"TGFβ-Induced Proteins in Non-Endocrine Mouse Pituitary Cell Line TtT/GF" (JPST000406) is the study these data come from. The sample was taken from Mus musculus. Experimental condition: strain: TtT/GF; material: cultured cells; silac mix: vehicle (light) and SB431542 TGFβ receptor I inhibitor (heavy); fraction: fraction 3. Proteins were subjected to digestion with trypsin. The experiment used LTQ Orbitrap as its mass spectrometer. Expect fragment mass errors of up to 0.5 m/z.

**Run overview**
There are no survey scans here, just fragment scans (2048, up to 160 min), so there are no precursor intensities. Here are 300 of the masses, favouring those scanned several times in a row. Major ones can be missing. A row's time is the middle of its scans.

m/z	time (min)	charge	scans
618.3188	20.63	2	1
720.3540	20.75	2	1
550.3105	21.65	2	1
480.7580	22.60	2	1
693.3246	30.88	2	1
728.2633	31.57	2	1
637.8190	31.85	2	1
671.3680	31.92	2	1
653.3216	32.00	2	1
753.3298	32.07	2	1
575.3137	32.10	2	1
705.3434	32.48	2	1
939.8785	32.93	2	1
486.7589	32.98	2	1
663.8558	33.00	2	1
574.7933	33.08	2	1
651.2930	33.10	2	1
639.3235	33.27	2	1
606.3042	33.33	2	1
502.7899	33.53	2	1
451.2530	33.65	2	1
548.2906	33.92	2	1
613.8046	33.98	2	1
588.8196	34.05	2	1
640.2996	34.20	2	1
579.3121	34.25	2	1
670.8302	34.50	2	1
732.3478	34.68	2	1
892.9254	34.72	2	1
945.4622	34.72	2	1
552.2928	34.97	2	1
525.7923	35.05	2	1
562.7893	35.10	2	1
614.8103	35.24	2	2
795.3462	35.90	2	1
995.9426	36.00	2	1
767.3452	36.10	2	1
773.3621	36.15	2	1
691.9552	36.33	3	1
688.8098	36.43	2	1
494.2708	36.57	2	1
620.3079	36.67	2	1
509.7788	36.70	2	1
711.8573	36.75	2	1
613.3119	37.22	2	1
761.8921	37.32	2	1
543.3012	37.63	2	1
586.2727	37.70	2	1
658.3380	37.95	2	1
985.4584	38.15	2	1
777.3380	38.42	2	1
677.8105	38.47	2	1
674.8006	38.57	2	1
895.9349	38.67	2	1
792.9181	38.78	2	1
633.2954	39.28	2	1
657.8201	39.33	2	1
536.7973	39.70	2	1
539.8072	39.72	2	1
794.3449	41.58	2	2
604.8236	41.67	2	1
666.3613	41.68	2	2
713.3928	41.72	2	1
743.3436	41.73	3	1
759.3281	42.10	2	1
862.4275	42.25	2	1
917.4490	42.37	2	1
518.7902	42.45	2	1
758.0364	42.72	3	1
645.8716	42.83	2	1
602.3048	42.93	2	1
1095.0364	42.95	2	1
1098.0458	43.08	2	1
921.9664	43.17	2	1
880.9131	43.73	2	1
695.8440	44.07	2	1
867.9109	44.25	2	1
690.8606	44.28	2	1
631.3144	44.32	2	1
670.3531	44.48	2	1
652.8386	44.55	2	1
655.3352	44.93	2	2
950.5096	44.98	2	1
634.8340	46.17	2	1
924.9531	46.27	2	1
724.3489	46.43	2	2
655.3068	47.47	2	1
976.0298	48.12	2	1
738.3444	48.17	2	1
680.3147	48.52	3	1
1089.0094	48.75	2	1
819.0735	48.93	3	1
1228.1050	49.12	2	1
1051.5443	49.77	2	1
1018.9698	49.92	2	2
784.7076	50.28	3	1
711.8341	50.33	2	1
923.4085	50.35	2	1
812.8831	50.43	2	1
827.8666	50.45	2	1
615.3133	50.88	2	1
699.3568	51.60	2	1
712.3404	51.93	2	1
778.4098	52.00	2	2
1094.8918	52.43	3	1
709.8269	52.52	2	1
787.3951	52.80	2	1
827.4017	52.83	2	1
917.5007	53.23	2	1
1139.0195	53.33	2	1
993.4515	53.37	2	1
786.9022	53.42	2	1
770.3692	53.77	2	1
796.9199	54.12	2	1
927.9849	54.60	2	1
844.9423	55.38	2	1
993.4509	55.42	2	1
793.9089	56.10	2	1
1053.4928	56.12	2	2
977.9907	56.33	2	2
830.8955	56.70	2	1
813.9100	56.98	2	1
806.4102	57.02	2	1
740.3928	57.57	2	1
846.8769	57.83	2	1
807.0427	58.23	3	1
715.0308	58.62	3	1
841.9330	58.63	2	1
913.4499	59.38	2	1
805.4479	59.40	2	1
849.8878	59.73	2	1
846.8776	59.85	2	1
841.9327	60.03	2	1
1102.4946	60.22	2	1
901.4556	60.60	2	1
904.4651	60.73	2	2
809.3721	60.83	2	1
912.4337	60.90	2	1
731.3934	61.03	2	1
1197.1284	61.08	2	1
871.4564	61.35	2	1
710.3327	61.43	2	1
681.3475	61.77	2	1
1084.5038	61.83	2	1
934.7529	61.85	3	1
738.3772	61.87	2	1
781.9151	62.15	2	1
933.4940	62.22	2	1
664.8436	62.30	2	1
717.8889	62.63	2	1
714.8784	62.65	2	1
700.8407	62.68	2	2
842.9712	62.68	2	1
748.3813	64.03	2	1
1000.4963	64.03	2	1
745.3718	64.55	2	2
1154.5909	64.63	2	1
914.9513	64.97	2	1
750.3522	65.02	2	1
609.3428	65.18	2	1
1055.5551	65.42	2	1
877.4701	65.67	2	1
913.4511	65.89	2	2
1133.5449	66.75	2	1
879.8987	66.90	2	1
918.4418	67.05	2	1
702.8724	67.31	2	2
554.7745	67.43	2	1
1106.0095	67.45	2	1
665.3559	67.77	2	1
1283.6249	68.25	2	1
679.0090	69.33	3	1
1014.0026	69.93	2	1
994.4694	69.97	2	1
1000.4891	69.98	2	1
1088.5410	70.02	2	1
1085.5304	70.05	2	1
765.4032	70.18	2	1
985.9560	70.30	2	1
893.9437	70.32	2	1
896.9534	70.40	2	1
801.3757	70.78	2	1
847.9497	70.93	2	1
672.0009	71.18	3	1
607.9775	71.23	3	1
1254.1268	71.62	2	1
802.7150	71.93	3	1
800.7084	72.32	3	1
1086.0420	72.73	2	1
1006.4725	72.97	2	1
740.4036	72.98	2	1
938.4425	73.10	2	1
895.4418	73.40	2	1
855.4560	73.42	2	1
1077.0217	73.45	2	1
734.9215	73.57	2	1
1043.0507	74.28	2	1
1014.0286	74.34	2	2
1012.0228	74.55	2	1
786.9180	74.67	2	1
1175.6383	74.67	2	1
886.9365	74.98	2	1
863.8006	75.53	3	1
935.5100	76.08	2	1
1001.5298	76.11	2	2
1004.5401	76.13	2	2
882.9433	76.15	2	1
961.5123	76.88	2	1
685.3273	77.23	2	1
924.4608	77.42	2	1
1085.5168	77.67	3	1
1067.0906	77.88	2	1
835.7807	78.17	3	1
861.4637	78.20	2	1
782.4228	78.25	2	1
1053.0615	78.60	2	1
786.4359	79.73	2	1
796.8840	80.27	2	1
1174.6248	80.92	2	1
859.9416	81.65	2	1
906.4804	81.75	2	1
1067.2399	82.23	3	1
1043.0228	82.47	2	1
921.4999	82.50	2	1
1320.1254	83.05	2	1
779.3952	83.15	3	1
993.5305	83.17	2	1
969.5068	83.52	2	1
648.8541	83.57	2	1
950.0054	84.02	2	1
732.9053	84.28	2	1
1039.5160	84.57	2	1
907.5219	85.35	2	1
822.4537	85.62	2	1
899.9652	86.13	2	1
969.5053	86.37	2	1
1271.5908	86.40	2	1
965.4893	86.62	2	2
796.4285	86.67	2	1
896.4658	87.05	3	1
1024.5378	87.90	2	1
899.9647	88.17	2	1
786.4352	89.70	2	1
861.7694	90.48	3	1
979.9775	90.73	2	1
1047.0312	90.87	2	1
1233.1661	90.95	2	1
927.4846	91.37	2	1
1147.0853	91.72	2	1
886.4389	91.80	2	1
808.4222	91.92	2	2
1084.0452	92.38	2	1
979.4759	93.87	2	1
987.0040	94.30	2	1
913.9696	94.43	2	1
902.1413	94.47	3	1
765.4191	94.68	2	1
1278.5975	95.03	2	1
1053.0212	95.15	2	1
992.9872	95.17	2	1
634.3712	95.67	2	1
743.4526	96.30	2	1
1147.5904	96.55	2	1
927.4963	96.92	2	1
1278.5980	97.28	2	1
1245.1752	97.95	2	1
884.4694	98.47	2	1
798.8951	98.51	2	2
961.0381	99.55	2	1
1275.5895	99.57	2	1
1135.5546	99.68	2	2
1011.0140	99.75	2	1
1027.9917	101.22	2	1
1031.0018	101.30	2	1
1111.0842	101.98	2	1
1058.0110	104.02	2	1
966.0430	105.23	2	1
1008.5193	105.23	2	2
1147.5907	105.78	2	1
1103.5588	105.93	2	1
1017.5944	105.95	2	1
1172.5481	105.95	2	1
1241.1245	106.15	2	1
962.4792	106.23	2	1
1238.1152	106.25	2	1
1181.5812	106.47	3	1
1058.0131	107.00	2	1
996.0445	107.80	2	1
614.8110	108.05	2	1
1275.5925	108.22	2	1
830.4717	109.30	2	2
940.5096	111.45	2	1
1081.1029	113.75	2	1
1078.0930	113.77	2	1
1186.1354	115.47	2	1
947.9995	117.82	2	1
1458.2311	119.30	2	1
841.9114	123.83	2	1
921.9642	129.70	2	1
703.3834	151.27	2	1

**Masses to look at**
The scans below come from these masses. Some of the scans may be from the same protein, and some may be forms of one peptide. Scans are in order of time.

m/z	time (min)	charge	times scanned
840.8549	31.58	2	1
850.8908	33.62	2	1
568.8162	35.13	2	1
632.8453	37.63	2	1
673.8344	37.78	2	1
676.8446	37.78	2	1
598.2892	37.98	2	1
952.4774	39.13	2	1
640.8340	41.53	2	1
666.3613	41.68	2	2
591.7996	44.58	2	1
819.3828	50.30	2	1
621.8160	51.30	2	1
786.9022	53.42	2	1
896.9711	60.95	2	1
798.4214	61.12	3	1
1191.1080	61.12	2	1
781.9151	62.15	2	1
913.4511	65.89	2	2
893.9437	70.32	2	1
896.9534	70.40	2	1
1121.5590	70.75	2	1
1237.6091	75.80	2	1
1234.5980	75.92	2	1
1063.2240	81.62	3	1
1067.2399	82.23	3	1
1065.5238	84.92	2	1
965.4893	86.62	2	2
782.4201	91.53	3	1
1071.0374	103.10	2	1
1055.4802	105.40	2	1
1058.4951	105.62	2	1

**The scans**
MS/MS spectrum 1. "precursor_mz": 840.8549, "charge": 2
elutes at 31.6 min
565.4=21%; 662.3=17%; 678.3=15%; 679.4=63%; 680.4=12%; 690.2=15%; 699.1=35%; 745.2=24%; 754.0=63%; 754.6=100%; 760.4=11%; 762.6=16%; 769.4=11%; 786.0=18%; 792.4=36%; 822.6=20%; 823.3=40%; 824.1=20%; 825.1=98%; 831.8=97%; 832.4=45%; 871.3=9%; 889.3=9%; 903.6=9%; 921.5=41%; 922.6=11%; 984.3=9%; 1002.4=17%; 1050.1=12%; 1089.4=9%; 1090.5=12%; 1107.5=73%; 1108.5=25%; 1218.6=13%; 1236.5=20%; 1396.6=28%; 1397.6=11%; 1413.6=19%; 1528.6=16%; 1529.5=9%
Matched peaks: 565.4 (y4); 679.4 (y5); 792.4 (y6); 921.5 (y7); 1107.5 (y9); 1236.5 (y10); 1396.6 (y11); 699.1 (y11^2); 760.4 (b7); 889.3 (b8); 1002.4 (b9); 1413.6 (b12); 1528.6 (b13); 662.3 (y5-NH3); 1089.4 (y9-H2O); 1090.5 (y9-NH3); 1218.6 (y10-H2O); 754.0 (y12-H2O^2); 984.3 (b9-H2O); 831.8 (parent-H2O^2); 680.4 (y5+i); 922.6 (y7+i); 1108.5 (y9+i); 1397.6 (y11+i); 1529.5 (b13+i)
Match: GVQC(+57.02)EGEEINC(+57.02)HDK(+6.02)
Assignment confidence: 99%
Runners-up: none in contention

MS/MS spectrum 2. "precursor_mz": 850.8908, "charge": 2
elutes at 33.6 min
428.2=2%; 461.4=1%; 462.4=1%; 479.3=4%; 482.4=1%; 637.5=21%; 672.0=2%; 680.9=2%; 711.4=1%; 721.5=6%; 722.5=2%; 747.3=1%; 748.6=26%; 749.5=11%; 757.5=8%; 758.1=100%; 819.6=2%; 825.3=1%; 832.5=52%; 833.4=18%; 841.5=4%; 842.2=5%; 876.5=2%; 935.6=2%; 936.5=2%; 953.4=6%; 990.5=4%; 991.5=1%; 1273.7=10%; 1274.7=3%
Matched peaks: 819.6 (y8); 876.5 (y9); 990.5 (y10); 1273.7 (y13); 637.5 (y13^2); 680.9 (y14^2); 758.1 (y16^2); 428.2 (b5); 825.3 (b9); 953.4 (b11); 672.0 (y14-H2O^2); 748.6 (y7 or y16-H2O^2); 991.5 (y10+i); 1274.7 (y13+i)
Match: GEPGSPGENGAPGQMGPR(+6.02)
Assignment confidence: 90%
Runners-up: none in contention

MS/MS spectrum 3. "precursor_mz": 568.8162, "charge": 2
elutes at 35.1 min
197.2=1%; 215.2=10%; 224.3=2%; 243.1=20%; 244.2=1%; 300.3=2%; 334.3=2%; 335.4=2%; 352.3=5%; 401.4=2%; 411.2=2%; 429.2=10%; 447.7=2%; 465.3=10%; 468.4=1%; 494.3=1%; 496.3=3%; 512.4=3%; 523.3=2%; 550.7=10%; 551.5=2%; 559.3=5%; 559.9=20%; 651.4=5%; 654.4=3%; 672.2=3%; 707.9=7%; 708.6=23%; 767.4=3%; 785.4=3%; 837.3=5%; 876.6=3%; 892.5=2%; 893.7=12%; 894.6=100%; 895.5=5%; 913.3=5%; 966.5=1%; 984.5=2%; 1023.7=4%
Matched peaks: 224.3 (y2); 352.3 (y3); 465.3 (y4); 651.4 (y6); 708.6 (y7); 837.3 (y8); 894.6 (y9); 1023.7 (y10); 512.4 (y10^2); 243.1 (b2); 300.3 (b3); 429.2 (b4); 672.2 (b7); 785.4 (b8); 913.3 (b9); 984.5 (b10); 876.6 (y9-H2O); 654.4 (b7-H2O); 767.4 (b8-H2O); 966.5 (b10-H2O); 215.2 (a2); 559.9 (parent-H2O^2)
Match: IEGEGSVLQAK(+6.02)
Assignment confidence: 99%
Runners-up: none in contention

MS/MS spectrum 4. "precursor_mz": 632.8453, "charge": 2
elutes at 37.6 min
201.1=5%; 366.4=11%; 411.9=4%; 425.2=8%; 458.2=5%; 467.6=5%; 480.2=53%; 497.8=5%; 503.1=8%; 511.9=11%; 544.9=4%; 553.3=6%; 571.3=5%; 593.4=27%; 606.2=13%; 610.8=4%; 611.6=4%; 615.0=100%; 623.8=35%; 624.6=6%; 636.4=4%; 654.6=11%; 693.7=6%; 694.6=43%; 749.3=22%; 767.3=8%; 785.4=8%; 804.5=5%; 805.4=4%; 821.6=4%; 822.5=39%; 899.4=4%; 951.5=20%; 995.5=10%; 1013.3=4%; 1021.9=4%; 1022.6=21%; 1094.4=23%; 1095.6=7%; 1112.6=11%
Matched peaks: 366.4 (y3); 480.2 (y4); 593.4 (y5); 694.6 (y6); 822.5 (y7); 411.9 (y7^2); 951.5 (y8); 1022.6 (y9); 511.9 (y9^2); 571.3 (b5); 785.4 (b7); 899.4 (b8); 1112.6 (b10); 804.5 (y7-H2O); 503.1 (y9-H2O^2); 425.2 (b4-H2O); 553.3 (b5-H2O); 995.5 (b9-H2O); 623.8 (parent-H2O^2)
Match: ELAEQTLNNVK(+6.02)
Assignment confidence: 99%
Runners-up: none in contention

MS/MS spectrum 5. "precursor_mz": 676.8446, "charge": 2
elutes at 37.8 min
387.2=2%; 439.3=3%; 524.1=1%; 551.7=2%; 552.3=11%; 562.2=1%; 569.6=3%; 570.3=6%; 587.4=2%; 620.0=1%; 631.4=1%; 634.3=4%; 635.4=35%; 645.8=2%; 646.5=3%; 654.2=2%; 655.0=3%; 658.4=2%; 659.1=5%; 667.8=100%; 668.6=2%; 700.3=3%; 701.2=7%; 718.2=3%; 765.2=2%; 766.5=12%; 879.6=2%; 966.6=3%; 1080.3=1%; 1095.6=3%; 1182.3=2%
Matched peaks: 635.4 (y6); 766.5 (y7); 879.6 (y8); 966.6 (y9); 1095.6 (y10); 387.2 (b3); 587.4 (b5); 718.2 (b6); 570.3 (b5-NH3); 700.3 (b6-H2O); 701.2 (b6-NH3); 667.8 (parent-H2O^2)
Match: QEESLMPSQAVK(+6.02)
Assignment confidence: 90%
Runners-up: none in contention

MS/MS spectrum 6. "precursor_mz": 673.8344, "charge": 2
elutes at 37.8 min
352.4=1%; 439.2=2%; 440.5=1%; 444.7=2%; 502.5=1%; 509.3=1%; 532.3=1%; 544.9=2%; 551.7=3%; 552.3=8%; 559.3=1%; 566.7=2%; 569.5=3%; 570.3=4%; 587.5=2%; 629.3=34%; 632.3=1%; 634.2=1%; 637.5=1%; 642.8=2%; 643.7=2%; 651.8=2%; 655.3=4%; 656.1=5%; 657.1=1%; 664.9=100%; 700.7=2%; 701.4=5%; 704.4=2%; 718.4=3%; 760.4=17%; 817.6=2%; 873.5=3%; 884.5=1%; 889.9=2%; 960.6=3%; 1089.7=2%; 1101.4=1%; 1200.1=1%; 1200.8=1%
Against scan 5, this peptide measures about 6.02 Da lighter. The peaks in common include scan 5's b6. Moved by the same mass: that scan's y6 to 629.3, y7 to 760.4, y8 to 873.5, y9 to 960.6.
Matched peaks: 532.3 (y5); 629.3 (y6); 760.4 (y7); 873.5 (y8); 960.6 (y9); 718.4 (b6); 569.5 (b5-H2O); 570.3 (b5-NH3); 701.4 (b6-NH3); 664.9 (parent-H2O^2)
Match: QEESLMPSQAVK
Assignment confidence: 99%
Runners-up: none in contention

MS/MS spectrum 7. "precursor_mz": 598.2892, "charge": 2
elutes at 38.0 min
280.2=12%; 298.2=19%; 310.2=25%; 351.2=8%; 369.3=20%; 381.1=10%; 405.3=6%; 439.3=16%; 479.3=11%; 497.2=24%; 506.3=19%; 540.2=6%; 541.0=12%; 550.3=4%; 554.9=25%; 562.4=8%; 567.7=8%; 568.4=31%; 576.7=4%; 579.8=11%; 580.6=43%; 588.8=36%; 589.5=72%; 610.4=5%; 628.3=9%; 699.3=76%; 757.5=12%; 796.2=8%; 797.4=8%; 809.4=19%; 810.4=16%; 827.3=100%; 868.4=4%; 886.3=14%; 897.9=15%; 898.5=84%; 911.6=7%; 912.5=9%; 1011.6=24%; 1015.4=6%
Matched peaks: 310.2 (y2); 439.3 (y3); 568.4 (y4); 699.3 (y5); 827.3 (y6); 898.5 (y7); 1011.6 (y8); 506.3 (y8^2); 554.9 (y9^2); 298.2 (b3); 369.3 (b4); 497.2 (b5); 628.3 (b6); 757.5 (b7); 886.3 (b8); 1015.4 (b9); 550.3 (y4-H2O); 809.4 (y6-H2O); 405.3 (y6-H2O^2); 280.2 (b3-H2O); 351.2 (b4-H2O); 479.3 (b5-H2O); 610.4 (b6-H2O); 868.4 (b8-H2O); 589.5 (parent-H2O^2)
Match: SPLAQMEEER(+6.02)
Assignment confidence: 99%
Runners-up: none in contention

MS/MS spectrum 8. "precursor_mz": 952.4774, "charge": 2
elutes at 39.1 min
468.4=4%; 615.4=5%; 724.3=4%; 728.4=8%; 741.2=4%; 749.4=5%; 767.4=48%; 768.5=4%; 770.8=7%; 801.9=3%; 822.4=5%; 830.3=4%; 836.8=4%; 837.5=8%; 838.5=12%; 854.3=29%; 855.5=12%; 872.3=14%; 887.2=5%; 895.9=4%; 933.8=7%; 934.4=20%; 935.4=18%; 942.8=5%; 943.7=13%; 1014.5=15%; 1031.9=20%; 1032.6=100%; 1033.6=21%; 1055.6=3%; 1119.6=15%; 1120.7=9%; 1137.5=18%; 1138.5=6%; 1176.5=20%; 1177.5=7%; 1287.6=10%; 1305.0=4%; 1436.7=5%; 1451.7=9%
Matched peaks: 767.4 (y7); 838.5 (y8); 1032.6 (y10); 1119.6 (y11); 1176.5 (y12); 1451.7 (y14); 895.9 (y17^2); 728.4 (b6); 872.3 (b8); 1137.5 (b11); 1436.7 (b14); 749.4 (y7-H2O); 1014.5 (y10-H2O); 1287.6 (y13-NH3); 854.3 (b8-H2O); 943.7 (parent-H2O^2); 1033.6 (y10+i); 1120.7 (y11+i); 1138.5 (b11+i); 1177.5 (y12+i)
Match: IPNQFQGSPPAPSDESVK(+6.02)
Assignment confidence: 99%
Runners-up: none in contention

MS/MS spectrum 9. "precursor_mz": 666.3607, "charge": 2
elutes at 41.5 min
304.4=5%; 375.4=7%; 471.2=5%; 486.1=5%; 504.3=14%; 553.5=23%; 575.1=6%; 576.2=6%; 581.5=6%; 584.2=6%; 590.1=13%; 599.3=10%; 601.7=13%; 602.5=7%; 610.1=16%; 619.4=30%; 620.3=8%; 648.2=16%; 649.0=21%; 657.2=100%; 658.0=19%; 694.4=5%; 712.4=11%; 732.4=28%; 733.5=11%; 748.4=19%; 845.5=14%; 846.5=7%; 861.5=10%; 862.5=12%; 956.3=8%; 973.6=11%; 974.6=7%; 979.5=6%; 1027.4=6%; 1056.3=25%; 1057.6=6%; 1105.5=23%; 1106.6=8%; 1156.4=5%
Matched peaks: 619.4 (y5); 748.4 (y6); 861.5 (y7); 1105.5 (y9); 553.5 (y9^2); 610.1 (y10^2); 471.2 (b4); 584.2 (b5); 979.5 (b8); 973.6 (y8-NH3); 657.2 (parent-H2O^2); 620.3 (y5+i); 974.6 (y8-NH3+i); 1106.6 (y9+i)
Match: ILDEIEEHSIK(+6.02)
Assignment confidence: 99%
Runners-up: none in contention

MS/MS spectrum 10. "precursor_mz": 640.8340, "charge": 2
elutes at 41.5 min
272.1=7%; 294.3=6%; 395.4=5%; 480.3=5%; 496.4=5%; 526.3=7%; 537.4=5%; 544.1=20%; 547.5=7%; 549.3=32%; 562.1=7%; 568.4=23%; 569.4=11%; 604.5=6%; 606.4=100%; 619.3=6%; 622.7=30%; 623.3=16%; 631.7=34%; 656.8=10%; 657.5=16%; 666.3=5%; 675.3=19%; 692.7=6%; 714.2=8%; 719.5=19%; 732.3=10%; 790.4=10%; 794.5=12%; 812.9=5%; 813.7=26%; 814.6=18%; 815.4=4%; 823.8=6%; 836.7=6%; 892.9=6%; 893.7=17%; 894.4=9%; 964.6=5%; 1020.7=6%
Matched peaks: 294.3 (y2); 395.4 (y3); 549.3 (y5); 606.4 (y6); 719.5 (y7); 790.4 (y8); 1020.7 (y10); 562.1 (b5); 675.3 (b6); 732.3 (b7); 544.1 (b5-H2O); 714.2 (b7-H2O); 631.7 (parent-H2O^2)
Match: EMTEALGPGTIR(+6.02)
Assignment confidence: 99%
Runners-up: none in contention

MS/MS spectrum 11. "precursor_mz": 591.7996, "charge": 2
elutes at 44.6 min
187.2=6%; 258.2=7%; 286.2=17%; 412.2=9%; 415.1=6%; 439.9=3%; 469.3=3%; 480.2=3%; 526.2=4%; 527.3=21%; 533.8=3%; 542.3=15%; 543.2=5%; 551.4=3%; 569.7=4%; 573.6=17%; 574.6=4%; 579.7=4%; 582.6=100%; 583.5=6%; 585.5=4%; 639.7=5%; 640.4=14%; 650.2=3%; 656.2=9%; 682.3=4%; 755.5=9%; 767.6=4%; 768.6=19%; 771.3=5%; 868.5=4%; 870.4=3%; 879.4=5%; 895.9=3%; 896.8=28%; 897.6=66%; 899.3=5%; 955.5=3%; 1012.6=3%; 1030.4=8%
Matched peaks: 412.2 (y3); 527.3 (y4); 640.4 (y5); 768.6 (y6); 897.6 (y7); 542.3 (y8^2); 286.2 (b2); 415.1 (b3); 656.2 (b5); 771.3 (b6); 899.3 (b7); 1030.4 (b8); 879.4 (y7-H2O); 526.2 (b4-NH3); 258.2 (a2); 582.6 (parent-H2O^2)
Match: VWEQIDQMK(+6.02)
Assignment confidence: 99%
Runners-up: none in contention

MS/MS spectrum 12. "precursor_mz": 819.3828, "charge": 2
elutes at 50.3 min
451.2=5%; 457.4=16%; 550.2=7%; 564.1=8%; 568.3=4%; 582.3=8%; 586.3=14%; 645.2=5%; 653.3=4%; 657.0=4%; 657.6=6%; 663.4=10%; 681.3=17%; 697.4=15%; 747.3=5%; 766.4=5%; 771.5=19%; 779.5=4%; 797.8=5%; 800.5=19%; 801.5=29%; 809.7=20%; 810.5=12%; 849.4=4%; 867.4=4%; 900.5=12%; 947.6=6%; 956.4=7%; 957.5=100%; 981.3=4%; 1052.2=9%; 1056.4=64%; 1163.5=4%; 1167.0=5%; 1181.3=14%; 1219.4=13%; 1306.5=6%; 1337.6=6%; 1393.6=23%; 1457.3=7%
Matched peaks: 457.4 (y3); 586.3 (y4); 771.5 (y6); 900.5 (y7); 957.5 (y8); 1056.4 (y9); 1219.4 (y10); 1306.5 (y11); 1393.6 (y12); 697.4 (y12^2); 582.3 (b5); 681.3 (b6); 867.4 (b8); 981.3 (b9); 1052.2 (b10); 1181.3 (b11); 568.3 (y4-H2O); 564.1 (b5-H2O); 663.4 (b6-H2O); 849.4 (b8-H2O); 1163.5 (b11-H2O); 653.3 (a6)
Match: MISSYVGENAEFER(+6.02)
Assignment confidence: 99%
Runners-up: none in contention

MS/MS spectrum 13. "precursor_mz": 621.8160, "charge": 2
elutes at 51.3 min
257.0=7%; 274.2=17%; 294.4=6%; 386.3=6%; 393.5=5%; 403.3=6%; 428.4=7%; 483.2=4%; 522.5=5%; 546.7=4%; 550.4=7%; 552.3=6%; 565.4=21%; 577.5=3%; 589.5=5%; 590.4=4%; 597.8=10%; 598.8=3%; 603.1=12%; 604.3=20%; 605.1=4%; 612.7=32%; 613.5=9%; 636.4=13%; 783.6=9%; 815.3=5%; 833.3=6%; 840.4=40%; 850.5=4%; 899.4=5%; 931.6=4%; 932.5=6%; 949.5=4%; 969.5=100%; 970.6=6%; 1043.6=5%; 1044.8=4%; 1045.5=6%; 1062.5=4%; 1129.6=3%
Matched peaks: 294.4 (y2); 393.5 (y3); 522.5 (y4); 636.4 (y5); 783.6 (y6); 840.4 (y7); 969.5 (y8); 1129.6 (y9); 565.4 (y9^2); 274.2 (b2); 403.3 (b3); 850.5 (b7); 949.5 (b8); 1062.5 (b9); 931.6 (b8-H2O); 932.5 (b8-NH3); 1045.5 (b9-NH3); 612.7 (parent-H2O^2); 970.6 (y8+i)
Match: LC(+57.02)EGFNEVLR(+6.02)
Assignment confidence: 99%
Runners-up: none in contention

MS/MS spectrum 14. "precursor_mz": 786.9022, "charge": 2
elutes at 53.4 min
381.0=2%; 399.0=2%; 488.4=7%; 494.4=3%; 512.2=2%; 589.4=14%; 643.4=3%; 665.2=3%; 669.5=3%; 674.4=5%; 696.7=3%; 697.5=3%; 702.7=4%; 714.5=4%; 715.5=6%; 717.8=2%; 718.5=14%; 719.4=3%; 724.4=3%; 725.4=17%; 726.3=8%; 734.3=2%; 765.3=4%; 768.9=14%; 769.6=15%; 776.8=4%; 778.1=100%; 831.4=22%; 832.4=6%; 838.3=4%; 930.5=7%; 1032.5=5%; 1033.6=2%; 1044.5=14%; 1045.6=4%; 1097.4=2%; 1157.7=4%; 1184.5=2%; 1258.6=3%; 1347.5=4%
Matched peaks: 488.4 (y4); 589.4 (y5); 718.5 (y6); 831.4 (y7); 930.5 (y8); 1044.5 (y9); 1157.7 (y10); 1258.6 (y11); 643.4 (b6); 512.2 (b5-NH3); 724.4 (b7-H2O); 725.4 (b7-NH3); 778.1 (parent-H2O^2); 719.4 (y6+i); 726.3 (b7-NH3+i); 832.4 (y7+i); 1045.6 (y9+i)
Match: QGETLNVLETGYSR(+6.02)
Assignment confidence: 99%
Runners-up: none in contention

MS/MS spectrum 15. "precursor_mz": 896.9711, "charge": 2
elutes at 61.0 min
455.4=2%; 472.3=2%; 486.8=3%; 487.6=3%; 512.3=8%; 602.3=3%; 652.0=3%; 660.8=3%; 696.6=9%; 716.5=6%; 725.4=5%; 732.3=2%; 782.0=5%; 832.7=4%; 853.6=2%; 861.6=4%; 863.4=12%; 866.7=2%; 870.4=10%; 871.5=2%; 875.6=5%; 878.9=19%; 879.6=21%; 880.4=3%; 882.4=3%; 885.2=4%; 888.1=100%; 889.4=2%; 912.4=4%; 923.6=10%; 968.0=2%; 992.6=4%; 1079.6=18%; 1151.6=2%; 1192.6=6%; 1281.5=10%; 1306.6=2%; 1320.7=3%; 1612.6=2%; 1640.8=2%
Matched peaks: 487.6 (y4); 602.3 (y5); 716.5 (y6); 863.4 (y7); 992.6 (y8); 1079.6 (y9); 1192.6 (y10); 1320.7 (y11); 660.8 (y11^2); 725.4 (y12^2); 782.0 (y13^2); 832.7 (y14^2); 1306.6 (b11); 1640.8 (b14); 652.0 (y11-H2O^2); 455.4 (b4-H2O); 696.6 (b6-H2O); 912.4 (b8-H2O); 888.1 (parent-H2O^2)
Match: ETLEQLSEFNDSLK(+6.02)K(+6.02)
Assignment confidence: 99%
Runners-up: none in contention

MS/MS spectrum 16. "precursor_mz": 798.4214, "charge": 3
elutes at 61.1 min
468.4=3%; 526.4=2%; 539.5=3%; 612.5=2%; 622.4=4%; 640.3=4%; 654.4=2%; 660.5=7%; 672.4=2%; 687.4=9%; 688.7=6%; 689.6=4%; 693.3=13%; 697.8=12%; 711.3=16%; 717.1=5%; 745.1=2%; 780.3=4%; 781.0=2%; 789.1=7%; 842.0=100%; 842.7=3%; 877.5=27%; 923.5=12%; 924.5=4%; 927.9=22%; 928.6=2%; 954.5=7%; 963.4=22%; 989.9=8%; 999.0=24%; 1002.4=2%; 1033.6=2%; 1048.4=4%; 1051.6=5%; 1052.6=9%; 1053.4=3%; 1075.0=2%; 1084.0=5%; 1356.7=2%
Matched peaks: 687.4 (y11^2); 842.0 (y14^2); 877.5 (y15^2); 927.9 (y16^2); 963.4 (y17^2); 999.0 (y18^2); 1048.4 (y19^2); 1084.0 (y20^2); 468.4 (b5); 539.5 (b6); 640.3 (b7); 711.3 (b8); 654.4 (y5-NH3); 954.5 (y17-H2O^2); 989.9 (y18-H2O^2); 622.4 (b7-H2O); 693.3 (b8-H2O or y19-H2O^3)
Match: LLAVAATAPPDAPNR(+6.02)EEVFDER(+6.02)
Assignment confidence: 90%
Runners-up: none in contention

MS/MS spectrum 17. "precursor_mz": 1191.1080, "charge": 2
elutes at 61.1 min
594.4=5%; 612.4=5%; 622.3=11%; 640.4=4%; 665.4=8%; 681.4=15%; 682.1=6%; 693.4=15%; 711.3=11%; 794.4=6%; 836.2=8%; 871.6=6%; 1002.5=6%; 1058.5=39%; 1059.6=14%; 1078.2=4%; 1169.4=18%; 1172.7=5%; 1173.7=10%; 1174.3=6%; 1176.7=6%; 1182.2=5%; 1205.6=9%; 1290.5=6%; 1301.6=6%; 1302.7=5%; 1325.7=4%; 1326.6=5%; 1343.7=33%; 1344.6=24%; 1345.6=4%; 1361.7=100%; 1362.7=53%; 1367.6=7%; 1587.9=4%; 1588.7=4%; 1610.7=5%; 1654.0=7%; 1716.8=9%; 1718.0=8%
Compared with scan 16, this peptide measures about 12.04 Da lighter. Recurring here: scan 16's b7 and b8. Moved by the same mass, divided by the ion's charge: scan 16's y11^2 to 681.4, y14^2 to 836.2, y15^2 to 871.6, y20^2 to 1078.2.
Matched peaks: 665.4 (y5); 1290.5 (y10); 1361.7 (y11); 681.4 (y11^2); 836.2 (y14^2); 871.6 (y15^2); 1078.2 (y20^2); 640.4 (b7); 711.3 (b8); 1587.9 (b16); 1716.8 (b17); 622.3 (b7-H2O); 693.4 (b8-H2O); 1002.5 (b11-H2O); 612.4 (a7); 1182.2 (parent-H2O^2); 1362.7 (y11+i)
Match: LLAVAATAPPDAPNREEVFDER
Assignment confidence: 90%
Runners-up: none in contention

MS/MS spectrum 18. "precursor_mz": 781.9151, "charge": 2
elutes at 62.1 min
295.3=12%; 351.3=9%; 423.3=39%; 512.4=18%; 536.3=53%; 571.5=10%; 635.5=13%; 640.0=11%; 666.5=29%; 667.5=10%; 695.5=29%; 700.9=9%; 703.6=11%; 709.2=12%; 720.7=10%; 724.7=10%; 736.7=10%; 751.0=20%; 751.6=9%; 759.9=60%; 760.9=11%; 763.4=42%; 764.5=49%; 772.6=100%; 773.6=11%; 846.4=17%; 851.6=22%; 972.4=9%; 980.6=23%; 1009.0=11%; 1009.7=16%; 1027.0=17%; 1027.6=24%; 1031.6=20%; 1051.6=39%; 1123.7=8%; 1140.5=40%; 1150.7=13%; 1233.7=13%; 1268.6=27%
Matched peaks: 295.3 (y2); 423.3 (y3); 536.3 (y4); 635.5 (y5); 736.7 (y6); 851.6 (y7); 980.6 (y8); 1051.6 (y9); 1150.7 (y10); 640.0 (y11^2); 512.4 (b5); 1027.6 (b10); 1140.5 (b11); 1268.6 (b12); 695.5 (b7-NH3); 1009.7 (b10-H2O); 1123.7 (b11-NH3); 772.6 (parent-H2O^2)
Match: NVAQVAEDTVLQNR(+6.02)
Assignment confidence: 99%
Runners-up: none in contention

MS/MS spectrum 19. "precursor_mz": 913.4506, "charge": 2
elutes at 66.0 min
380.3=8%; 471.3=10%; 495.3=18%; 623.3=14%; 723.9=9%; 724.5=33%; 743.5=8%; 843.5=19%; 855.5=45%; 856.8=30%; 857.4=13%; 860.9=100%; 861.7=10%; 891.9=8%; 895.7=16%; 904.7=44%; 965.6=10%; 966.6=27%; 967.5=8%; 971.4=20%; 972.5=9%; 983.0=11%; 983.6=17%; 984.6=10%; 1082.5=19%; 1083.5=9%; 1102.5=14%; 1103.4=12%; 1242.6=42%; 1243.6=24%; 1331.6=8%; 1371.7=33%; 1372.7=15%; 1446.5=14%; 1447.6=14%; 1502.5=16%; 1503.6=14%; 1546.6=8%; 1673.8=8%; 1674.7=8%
Matched peaks: 380.3 (y3); 495.3 (y4); 623.3 (y5); 724.5 (y6); 855.5 (y7); 983.6 (y8); 1082.5 (y9); 1242.6 (y10); 1371.7 (y11); 1502.5 (y12); 856.8 (y14^2); 843.5 (b7); 971.4 (b8); 1102.5 (b9); 1331.6 (b11); 1446.5 (b12); 1673.8 (b14); 965.6 (y8-H2O); 904.7 (parent-H2O^2); 972.5 (b8+i); 984.6 (y8+i); 1083.5 (y9+i); 1103.4 (b9+i); 1243.6 (y10+i); 1372.7 (y11+i); 1447.6 (b12+i); 1503.6 (y12+i); 1674.7 (b14+i)
Match: LPLMEC(+57.02)VQMTQDVQK(+6.02)
Assignment confidence: 99%
Runners-up: none in contention

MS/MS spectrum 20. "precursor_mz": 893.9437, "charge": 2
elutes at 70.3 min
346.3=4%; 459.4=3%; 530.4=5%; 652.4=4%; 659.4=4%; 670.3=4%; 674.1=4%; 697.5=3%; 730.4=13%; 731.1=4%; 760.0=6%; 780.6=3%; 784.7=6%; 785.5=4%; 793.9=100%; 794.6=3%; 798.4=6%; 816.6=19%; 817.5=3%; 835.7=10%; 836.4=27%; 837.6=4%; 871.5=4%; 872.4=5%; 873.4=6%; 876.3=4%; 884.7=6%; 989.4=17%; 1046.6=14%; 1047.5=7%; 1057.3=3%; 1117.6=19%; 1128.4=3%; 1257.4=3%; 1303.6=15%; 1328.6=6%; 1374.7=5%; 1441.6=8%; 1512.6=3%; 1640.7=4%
Matched peaks: 346.3 (y3); 459.4 (y4); 530.4 (y5); 659.4 (y6); 730.4 (y7); 989.4 (y9); 1117.6 (y10); 1303.6 (y11); 1374.7 (y12); 793.9 (y14^2); 670.3 (b6); 798.4 (b7); 1128.4 (b10); 1328.6 (b12); 1441.6 (b13); 1512.6 (b14); 1640.7 (b15); 872.4 (y8-H2O); 873.4 (y8-NH3)
Match: ISPDAWQVC(+57.02)AEALAQK
Assignment confidence: 99%
Runners-up: none in contention

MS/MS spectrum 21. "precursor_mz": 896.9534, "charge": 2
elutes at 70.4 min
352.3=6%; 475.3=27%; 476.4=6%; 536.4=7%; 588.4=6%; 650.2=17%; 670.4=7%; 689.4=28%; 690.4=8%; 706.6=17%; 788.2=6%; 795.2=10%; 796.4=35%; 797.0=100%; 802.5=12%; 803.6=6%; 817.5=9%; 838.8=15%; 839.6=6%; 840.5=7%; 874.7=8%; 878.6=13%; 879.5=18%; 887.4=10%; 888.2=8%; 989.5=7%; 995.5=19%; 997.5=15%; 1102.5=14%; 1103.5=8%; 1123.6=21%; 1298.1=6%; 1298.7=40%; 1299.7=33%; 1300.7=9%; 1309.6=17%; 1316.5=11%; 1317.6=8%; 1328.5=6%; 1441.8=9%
Relative to scan 20, this peptide measures about 6.02 Da heavier. Recurring here: scan 20's b6, b12 and b13. Shifted by that mass: that scan's y3 to 352.3, y5 to 536.4, y9 to 995.5, y10 to 1123.6, y11 to 1309.6.
Matched peaks: 352.3 (y3); 536.4 (y5); 995.5 (y9); 1123.6 (y10); 1309.6 (y11); 797.0 (y14^2); 840.5 (y15^2); 670.4 (b6); 1328.5 (b12); 1441.8 (b13); 879.5 (b8-H2O or y8-NH3)
Match: ISPDAWQVC(+57.02)AEALAQK(+6.02)
Assignment confidence: 99%
Runners-up: none in contention

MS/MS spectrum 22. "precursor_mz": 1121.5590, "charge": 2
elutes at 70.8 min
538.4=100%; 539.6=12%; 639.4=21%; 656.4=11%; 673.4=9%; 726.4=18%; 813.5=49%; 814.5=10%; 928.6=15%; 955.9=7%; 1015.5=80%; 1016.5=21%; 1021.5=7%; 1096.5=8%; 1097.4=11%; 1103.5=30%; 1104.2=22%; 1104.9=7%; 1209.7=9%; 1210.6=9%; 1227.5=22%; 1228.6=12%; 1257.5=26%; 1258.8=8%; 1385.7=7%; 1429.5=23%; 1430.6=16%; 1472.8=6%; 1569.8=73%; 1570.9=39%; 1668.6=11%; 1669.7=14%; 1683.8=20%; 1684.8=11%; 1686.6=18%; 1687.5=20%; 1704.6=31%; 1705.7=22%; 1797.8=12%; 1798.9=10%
Matched peaks: 538.4 (y4); 639.4 (y5); 726.4 (y6); 813.5 (y7); 928.6 (y8); 1015.5 (y9); 1257.5 (y11); 1385.7 (y12); 1472.8 (y13); 1569.8 (y14); 1683.8 (y15); 1797.8 (y16); 955.9 (y17^2); 1021.5 (y18^2); 673.4 (b6); 1227.5 (b11); 1429.5 (b13); 1704.6 (b16); 656.4 (b6-NH3); 1096.5 (b10-H2O); 1097.4 (b10-NH3); 1209.7 (b11-H2O); 1686.6 (b16-H2O); 539.6 (y4+i); 814.5 (y7+i); 1016.5 (y9+i); 1228.6 (b11+i); 1430.6 (b13+i); 1570.9 (y14+i); 1684.8 (y15+i); 1705.7 (b16+i); 1798.9 (y16+i)
Match: ISMINNPSQEISDSSTPIFR(+6.02)
Assignment confidence: 99%
Runners-up: none in contention

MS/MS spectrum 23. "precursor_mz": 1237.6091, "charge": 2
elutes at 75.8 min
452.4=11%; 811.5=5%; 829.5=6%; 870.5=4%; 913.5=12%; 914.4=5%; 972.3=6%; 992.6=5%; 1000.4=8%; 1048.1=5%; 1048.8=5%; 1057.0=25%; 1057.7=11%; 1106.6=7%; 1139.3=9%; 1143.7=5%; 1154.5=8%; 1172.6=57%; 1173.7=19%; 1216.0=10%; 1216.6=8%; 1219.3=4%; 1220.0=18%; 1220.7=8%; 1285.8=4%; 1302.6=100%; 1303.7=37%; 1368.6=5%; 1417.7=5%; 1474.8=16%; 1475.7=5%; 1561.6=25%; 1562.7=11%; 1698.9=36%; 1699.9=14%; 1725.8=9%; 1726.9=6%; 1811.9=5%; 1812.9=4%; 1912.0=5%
Matched peaks: 452.4 (y4); 829.5 (y7); 992.6 (y8); 1106.6 (y9); 1302.6 (y11); 1417.7 (y12); 1474.8 (y13); 1561.6 (y14); 1698.9 (y15); 1811.9 (y16); 1057.0 (y19^2); 913.5 (b8); 1000.4 (b9); 1057.7 (b10); 1172.6 (b11); 1368.6 (b13); 811.5 (y7-H2O); 1285.8 (y11-NH3); 1048.1 (y19-H2O^2); 1154.5 (b11-H2O); 914.4 (b8+i); 1173.7 (b11+i); 1303.7 (y11+i); 1475.7 (y13+i); 1562.7 (y14+i); 1699.9 (y15+i); 1812.9 (y16+i)
Match: FVDGLMIHSGDPVNYYVDTAVR(+6.02)
Assignment confidence: 99%
Runners-up: none in contention

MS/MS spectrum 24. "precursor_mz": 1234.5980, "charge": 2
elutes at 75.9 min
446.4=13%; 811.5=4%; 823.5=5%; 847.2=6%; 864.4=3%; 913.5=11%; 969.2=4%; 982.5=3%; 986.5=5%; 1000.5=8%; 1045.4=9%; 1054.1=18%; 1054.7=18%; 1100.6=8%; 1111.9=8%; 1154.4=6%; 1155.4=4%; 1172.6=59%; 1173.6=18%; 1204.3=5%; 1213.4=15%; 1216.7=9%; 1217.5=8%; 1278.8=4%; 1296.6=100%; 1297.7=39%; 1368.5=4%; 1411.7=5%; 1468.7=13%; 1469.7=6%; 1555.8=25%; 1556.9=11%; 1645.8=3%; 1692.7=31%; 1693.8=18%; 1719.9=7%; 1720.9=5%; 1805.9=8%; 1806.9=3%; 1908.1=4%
Compared with scan 23, the neutral mass is about 6.02 Da lighter. Shared peaks include scan 23's b8, b9 and b11. Moved by the same mass: scan 23's y4 to 446.4, y7 to 823.5, y8 to 986.5, y9 to 1100.6, y11 to 1296.6.
Matched peaks: 446.4 (y4); 823.5 (y7); 986.5 (y8); 1100.6 (y9); 1296.6 (y11); 1411.7 (y12); 1468.7 (y13); 1555.8 (y14); 1692.7 (y15); 847.2 (y15^2); 1805.9 (y16); 969.2 (y17^2); 1054.1 (y19^2); 1111.9 (y20^2); 913.5 (b8); 1000.5 (b9); 1172.6 (b11); 1645.8 (b15); 1908.1 (b17); 1278.8 (y11-H2O); 982.5 (b9-H2O); 1173.6 (b11+i); 1297.7 (y11+i); 1469.7 (y13+i); 1556.9 (y14+i); 1693.8 (y15+i); 1806.9 (y16+i)
Match: FVDGLMIHSGDPVNYYVDTAVR
Assignment confidence: 99%
Runners-up: none in contention

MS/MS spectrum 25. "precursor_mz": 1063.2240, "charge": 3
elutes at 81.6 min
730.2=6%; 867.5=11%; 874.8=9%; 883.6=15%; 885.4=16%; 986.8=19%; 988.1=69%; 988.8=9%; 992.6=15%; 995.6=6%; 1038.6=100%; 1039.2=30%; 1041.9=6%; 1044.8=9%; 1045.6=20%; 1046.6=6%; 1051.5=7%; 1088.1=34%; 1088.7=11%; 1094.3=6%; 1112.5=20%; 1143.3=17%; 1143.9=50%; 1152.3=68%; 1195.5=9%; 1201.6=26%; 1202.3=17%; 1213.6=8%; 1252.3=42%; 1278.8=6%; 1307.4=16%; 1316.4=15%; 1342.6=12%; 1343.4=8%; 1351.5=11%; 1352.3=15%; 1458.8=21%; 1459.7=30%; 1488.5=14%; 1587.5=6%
Matched peaks: 1278.8 (y11); 874.8 (y15^2); 988.1 (y17^2); 1038.6 (y18^2); 1088.1 (y19^2); 1152.3 (y20^2); 1201.6 (y21^2); 1252.3 (y22^2); 1316.4 (y23^2); 1351.5 (y24^2); 1488.5 (y27^2); 992.6 (y27^3); 885.4 (b9); 1112.5 (b11); 1213.6 (b12); 1143.3 (y20-H2O^2); 1307.4 (y23-H2O^2); 867.5 (b9-H2O); 995.6 (b10-H2O); 1195.5 (b12-H2O); 1342.6 (b25^2 or y24-H2O^2)
Match: IVSGEAQTVQVTPENLQDFVGKPVFTVER
Assignment confidence: 90%
Runners-up: none in contention

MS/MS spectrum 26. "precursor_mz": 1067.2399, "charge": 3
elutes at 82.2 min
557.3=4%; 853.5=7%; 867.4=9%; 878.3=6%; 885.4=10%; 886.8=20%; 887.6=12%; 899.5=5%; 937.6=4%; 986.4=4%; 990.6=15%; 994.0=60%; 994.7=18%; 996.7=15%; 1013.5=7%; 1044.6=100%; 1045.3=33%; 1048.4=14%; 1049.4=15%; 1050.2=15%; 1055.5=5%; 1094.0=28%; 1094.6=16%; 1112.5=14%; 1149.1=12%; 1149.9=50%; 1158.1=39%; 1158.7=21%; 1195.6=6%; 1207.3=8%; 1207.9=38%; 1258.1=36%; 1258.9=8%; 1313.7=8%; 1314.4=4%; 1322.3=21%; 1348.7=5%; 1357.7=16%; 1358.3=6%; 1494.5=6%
Compared with scan 25, the neutral mass is about 12.05 Da heavier. Shared peaks include scan 25's b9 and b11. Shifted by that mass, divided by the ion's charge: that scan's y17^2 to 994.0, y19^2 to 1094.0, y20^2 to 1158.1, y21^2 to 1207.9, y22^2 to 1258.1.
Matched peaks: 853.5 (y7); 1044.6 (y9); 994.0 (y17^2); 1094.0 (y19^2); 1158.1 (y20^2); 1207.9 (y21^2); 1258.1 (y22^2); 1322.3 (y23^2); 1357.7 (y24^2); 1494.5 (y27^2); 996.7 (y27^3); 557.3 (b6); 885.4 (b9); 1013.5 (b10); 1112.5 (b11); 1149.1 (y20-H2O^2); 1348.7 (y24-H2O^2); 867.4 (b9-H2O); 1195.6 (b12-H2O); 1313.7 (y23-NH3^2 or y23-H2O^2)
Match: IVSGEAQTVQVTPENLQDFVGK(+6.02)PVFTVER(+6.02)
Assignment confidence: 90%
Runners-up: none in contention

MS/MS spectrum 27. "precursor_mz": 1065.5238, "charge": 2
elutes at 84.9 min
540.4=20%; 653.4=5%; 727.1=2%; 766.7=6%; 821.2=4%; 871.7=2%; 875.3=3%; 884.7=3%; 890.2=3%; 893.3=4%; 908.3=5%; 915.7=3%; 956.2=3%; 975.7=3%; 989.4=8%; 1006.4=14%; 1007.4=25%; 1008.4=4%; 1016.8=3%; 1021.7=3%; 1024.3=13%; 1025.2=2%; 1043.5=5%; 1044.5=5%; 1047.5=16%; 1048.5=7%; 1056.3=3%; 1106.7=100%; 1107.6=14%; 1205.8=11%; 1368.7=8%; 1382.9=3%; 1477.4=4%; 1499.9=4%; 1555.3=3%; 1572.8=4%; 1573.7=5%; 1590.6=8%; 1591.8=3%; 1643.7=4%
Matched peaks: 540.4 (y4); 653.4 (y5); 766.7 (y6); 1106.7 (y9); 1205.8 (y10); 1368.7 (y11); 1499.9 (y12); 1643.7 (y14); 915.7 (y16^2); 1024.3 (b9); 1590.6 (b14); 908.3 (b8-NH3); 1006.4 (b9-H2O); 1007.4 (b9-NH3); 1572.8 (b14-H2O); 1573.7 (b14-NH3); 1008.4 (b9-NH3+i); 1025.2 (b9+i); 1107.6 (y9+i); 1591.8 (b14+i)
Match: WNGEGSMYVPQDLLPVYR(+6.02)
Assignment confidence: 99%
Runners-up: none in contention

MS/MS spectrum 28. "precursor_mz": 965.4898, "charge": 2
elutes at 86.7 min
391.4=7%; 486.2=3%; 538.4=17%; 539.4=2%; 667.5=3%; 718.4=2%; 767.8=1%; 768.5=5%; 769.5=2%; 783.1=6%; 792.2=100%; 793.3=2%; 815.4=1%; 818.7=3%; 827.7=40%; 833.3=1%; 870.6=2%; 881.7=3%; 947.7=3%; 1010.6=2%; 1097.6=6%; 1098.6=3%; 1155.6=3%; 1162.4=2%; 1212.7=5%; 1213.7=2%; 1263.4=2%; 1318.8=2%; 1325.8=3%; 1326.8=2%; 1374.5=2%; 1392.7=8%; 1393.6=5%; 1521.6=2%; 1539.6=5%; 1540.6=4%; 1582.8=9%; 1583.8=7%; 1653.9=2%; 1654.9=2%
Matched peaks: 391.4 (y3); 538.4 (y4); 667.5 (y5); 768.5 (y6); 881.7 (y7); 1097.6 (y9); 1212.7 (y10); 1325.8 (y11); 1582.8 (y13); 792.2 (y13^2); 1653.9 (y14); 827.7 (y14^2); 1392.7 (b12); 783.1 (y13-H2O^2); 815.4 (b7-H2O); 539.4 (y4+i); 769.5 (y6+i); 1098.6 (y9+i); 1213.7 (y10+i); 1326.8 (y11+i); 1393.6 (b12+i); 1583.8 (y13+i); 1654.9 (y14+i)
Match: YIAPC(+57.02)LDSELTEFPLR(+6.02)
Assignment confidence: 99%
Runners-up: none in contention

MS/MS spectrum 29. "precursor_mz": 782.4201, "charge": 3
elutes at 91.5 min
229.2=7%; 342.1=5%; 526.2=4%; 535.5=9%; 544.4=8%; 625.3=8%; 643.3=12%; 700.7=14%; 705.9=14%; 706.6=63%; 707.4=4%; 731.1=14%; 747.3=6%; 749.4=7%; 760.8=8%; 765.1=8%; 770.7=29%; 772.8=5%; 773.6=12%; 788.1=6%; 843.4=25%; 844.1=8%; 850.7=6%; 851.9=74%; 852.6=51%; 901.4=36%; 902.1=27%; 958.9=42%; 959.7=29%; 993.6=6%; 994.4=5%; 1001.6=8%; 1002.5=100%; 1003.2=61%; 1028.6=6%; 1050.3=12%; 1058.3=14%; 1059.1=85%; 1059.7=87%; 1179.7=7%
Matched peaks: 1179.7 (y10); 731.1 (y13^2); 788.1 (y14^2); 851.9 (y15^2); 901.4 (y16^2); 958.9 (y17^2); 1002.5 (y18^2); 1059.1 (y19^2); 706.6 (y19^3); 749.4 (y20^3); 229.2 (b2); 342.1 (b3); 544.4 (b5); 643.3 (b6); 993.6 (y18-H2O^2); 1050.3 (y19-H2O^2); 526.2 (b5-H2O); 625.3 (b6-H2O); 700.7 (y19-H2O^3 or y19-NH3^3); 843.4 (y15-H2O^2 or y15-NH3^2)
Match: VELSDVQNPAISITDNVLHFK(+6.02)
Assignment confidence: 90%
Runners-up: none in contention

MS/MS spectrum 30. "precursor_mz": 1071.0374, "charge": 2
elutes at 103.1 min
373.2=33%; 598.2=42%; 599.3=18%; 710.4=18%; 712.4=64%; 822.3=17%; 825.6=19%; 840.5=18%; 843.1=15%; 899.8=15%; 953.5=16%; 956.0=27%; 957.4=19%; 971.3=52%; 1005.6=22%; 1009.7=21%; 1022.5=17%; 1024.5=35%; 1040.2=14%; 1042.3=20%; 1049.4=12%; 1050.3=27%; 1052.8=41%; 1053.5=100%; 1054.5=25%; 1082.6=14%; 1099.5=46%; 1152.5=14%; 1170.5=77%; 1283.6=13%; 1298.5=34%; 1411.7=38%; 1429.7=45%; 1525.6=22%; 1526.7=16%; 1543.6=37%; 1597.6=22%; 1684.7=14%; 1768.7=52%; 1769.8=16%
Matched peaks: 373.2 (y3); 598.2 (y5); 712.4 (y6); 840.5 (y7); 1099.5 (y9); 1170.5 (y10); 1298.5 (y11); 1411.7 (y12); 1597.6 (y13); 1684.7 (y14); 843.1 (y14^2); 899.8 (y15^2); 956.0 (y16^2); 1042.3 (b9); 1429.7 (b12); 1543.6 (b13); 1768.7 (b15); 822.3 (y7-H2O); 953.5 (b8-H2O); 1024.5 (b9-H2O); 1283.6 (b11-H2O); 1525.6 (b13-H2O); 971.3 (y8 or b8); 1152.5 (b10-H2O or y10-H2O); 599.3 (y5+i); 1769.8 (b15+i)
Match: ETLLSWLQAQMQNPQPEK
Assignment confidence: 99%
Runners-up: none in contention

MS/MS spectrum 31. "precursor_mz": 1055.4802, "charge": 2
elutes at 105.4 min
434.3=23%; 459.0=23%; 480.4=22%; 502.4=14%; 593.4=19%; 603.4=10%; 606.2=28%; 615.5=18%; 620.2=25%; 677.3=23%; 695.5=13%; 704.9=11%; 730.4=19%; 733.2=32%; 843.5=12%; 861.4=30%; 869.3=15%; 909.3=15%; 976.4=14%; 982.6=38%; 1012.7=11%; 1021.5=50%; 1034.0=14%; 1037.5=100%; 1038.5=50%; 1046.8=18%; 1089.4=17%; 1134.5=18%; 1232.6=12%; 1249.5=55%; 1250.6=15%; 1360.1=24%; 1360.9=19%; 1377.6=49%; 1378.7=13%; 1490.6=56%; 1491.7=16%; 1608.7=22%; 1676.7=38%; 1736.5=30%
Matched peaks: 615.5 (y5); 730.4 (y6); 1021.5 (y8); 1134.5 (y9); 1377.6 (y11); 1490.6 (y12); 1676.7 (y13); 434.3 (b3); 620.2 (b4); 733.2 (b5); 976.4 (b7); 1089.4 (b8); 1608.7 (b12); 1736.5 (b13); 502.4 (y4 or y8-H2O^2); 843.5 (b6-H2O or y7-H2O); 861.4 (y7 or b6); 1232.6 (y10-NH3 or b9-NH3); 1249.5 (y10 or b9); 1046.8 (parent-H2O^2); 1378.7 (y11+i); 1491.7 (y12+i)
Match: C(+57.02)C(+57.02)LWIQDLC(+57.02)MDLQNLK
Assignment confidence: 99%
Runners-up: none in contention

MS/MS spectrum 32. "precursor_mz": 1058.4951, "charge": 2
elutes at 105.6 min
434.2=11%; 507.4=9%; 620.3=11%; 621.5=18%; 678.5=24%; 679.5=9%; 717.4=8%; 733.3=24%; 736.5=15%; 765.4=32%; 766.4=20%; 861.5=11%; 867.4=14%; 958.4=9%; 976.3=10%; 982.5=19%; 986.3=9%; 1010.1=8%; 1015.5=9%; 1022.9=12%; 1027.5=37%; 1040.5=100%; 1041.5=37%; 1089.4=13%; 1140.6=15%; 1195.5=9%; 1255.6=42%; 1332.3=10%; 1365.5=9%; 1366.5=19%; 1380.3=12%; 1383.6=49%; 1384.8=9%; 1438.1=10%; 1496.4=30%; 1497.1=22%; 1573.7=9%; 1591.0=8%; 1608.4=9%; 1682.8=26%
Against scan 31, the neutral mass is about 6.03 Da heavier. Recurring here: that scan's b3, b4, b5, b7 and b8. Shifted by that mass: scan 31's y5 to 621.5, y6 to 736.5, y8 to 1027.5, y9 to 1140.6, y11 to 1383.6.
Matched peaks: 621.5 (y5); 736.5 (y6); 867.4 (y7); 1027.5 (y8); 1140.6 (y9); 1255.6 (y10); 1383.6 (y11); 1496.4 (y12); 1682.8 (y13); 434.2 (b3); 620.3 (b4); 733.3 (b5); 861.5 (b6); 976.3 (b7); 1089.4 (b8); 1380.3 (b10); 958.4 (b7-H2O); 1384.8 (y11+i)
Match: C(+57.02)C(+57.02)LWIQDLC(+57.02)MDLQNLK(+6.02)
Assignment confidence: 99%
Runners-up: none in contention

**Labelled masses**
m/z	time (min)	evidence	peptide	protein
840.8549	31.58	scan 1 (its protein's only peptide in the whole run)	GVQC(+57.02)EGEEINC(+57.02)HDK(+6.02)	Ncapg (rests on one peptide)
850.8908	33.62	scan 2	GEPGSPGENGAPGQMGPR(+6.02)	Col1a1
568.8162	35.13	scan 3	IEGEGSVLQAK(+6.02)	Mvp
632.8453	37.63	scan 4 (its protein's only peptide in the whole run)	ELAEQTLNNVK(+6.02)	Ddx1 (rests on one peptide)
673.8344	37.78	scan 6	QEESLMPSQAVK	Ehd1
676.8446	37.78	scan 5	QEESLMPSQAVK(+6.02)	Ehd1
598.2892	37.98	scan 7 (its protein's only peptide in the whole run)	SPLAQMEEER(+6.02)	Septin7 (rests on one peptide)
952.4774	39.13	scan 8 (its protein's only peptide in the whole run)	IPNQFQGSPPAPSDESVK(+6.02)	Hebp1 (rests on one peptide)
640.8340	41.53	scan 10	EMTEALGPGTIR(+6.02)	Mvp
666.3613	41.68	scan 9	ILDEIEEHSIK(+6.02)	Septin2
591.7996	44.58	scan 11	VWEQIDQMK(+6.02)	Dync1h1
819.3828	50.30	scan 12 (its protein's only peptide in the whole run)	MISSYVGENAEFER(+6.02)	Oxct1 (rests on one peptide)
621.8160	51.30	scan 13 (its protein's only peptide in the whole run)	LC(+57.02)EGFNEVLR(+6.02)	Chchd2 (rests on one peptide)
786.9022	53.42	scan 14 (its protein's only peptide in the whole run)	QGETLNVLETGYSR(+6.02)	Ecm1 (rests on one peptide)
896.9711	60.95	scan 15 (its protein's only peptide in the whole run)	ETLEQLSEFNDSLK(+6.02)K(+6.02)	Lzic (rests on one peptide)
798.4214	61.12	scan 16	LLAVAATAPPDAPNR(+6.02)EEVFDER(+6.02)	Vcl
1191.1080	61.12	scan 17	LLAVAATAPPDAPNREEVFDER	Vcl
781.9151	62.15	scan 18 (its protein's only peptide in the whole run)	NVAQVAEDTVLQNR(+6.02)	Tln2 (rests on one peptide)
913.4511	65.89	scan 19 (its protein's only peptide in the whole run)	LPLMEC(+57.02)VQMTQDVQK(+6.02)	Pfkp (rests on one peptide)
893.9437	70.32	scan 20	ISPDAWQVC(+57.02)AEALAQK	Xpot
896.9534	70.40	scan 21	ISPDAWQVC(+57.02)AEALAQK(+6.02)	Xpot
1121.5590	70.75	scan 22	ISMINNPSQEISDSSTPIFR(+6.02)	Uggt1
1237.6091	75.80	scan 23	FVDGLMIHSGDPVNYYVDTAVR(+6.02)	Rps3
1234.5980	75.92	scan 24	FVDGLMIHSGDPVNYYVDTAVR	Rps3
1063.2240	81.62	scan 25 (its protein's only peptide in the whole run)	IVSGEAQTVQVTPENLQDFVGKPVFTVER	Lonp1 (rests on one peptide)
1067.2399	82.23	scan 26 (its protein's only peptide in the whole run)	IVSGEAQTVQVTPENLQDFVGK(+6.02)PVFTVER(+6.02)	Lonp1 (rests on one peptide)
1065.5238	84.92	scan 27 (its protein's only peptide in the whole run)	WNGEGSMYVPQDLLPVYR(+6.02)	Pdxk (rests on one peptide)
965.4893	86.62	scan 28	YIAPC(+57.02)LDSELTEFPLR(+6.02)	Sparc
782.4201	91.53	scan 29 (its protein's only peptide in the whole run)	VELSDVQNPAISITDNVLHFK(+6.02)	Hacd3 (rests on one peptide)
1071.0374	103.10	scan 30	ETLLSWLQAQMQNPQPEK	Xpot
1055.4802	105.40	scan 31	C(+57.02)C(+57.02)LWIQDLC(+57.02)MDLQNLK	Adsl
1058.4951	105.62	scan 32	C(+57.02)C(+57.02)LWIQDLC(+57.02)MDLQNLK(+6.02)	Adsl

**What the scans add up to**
- Scans 3 and 10: 2 peptides of Major vault protein (Mvp, Q9EQK5). These scans cover residues 735-745 and 797-808 of its 861 residues.
- Scans 20, 21 and 30: 2 peptides of Exportin-T (Xpot, Q9CRT8). These scans cover residues 30-45 and 81-98 of its 963 residues.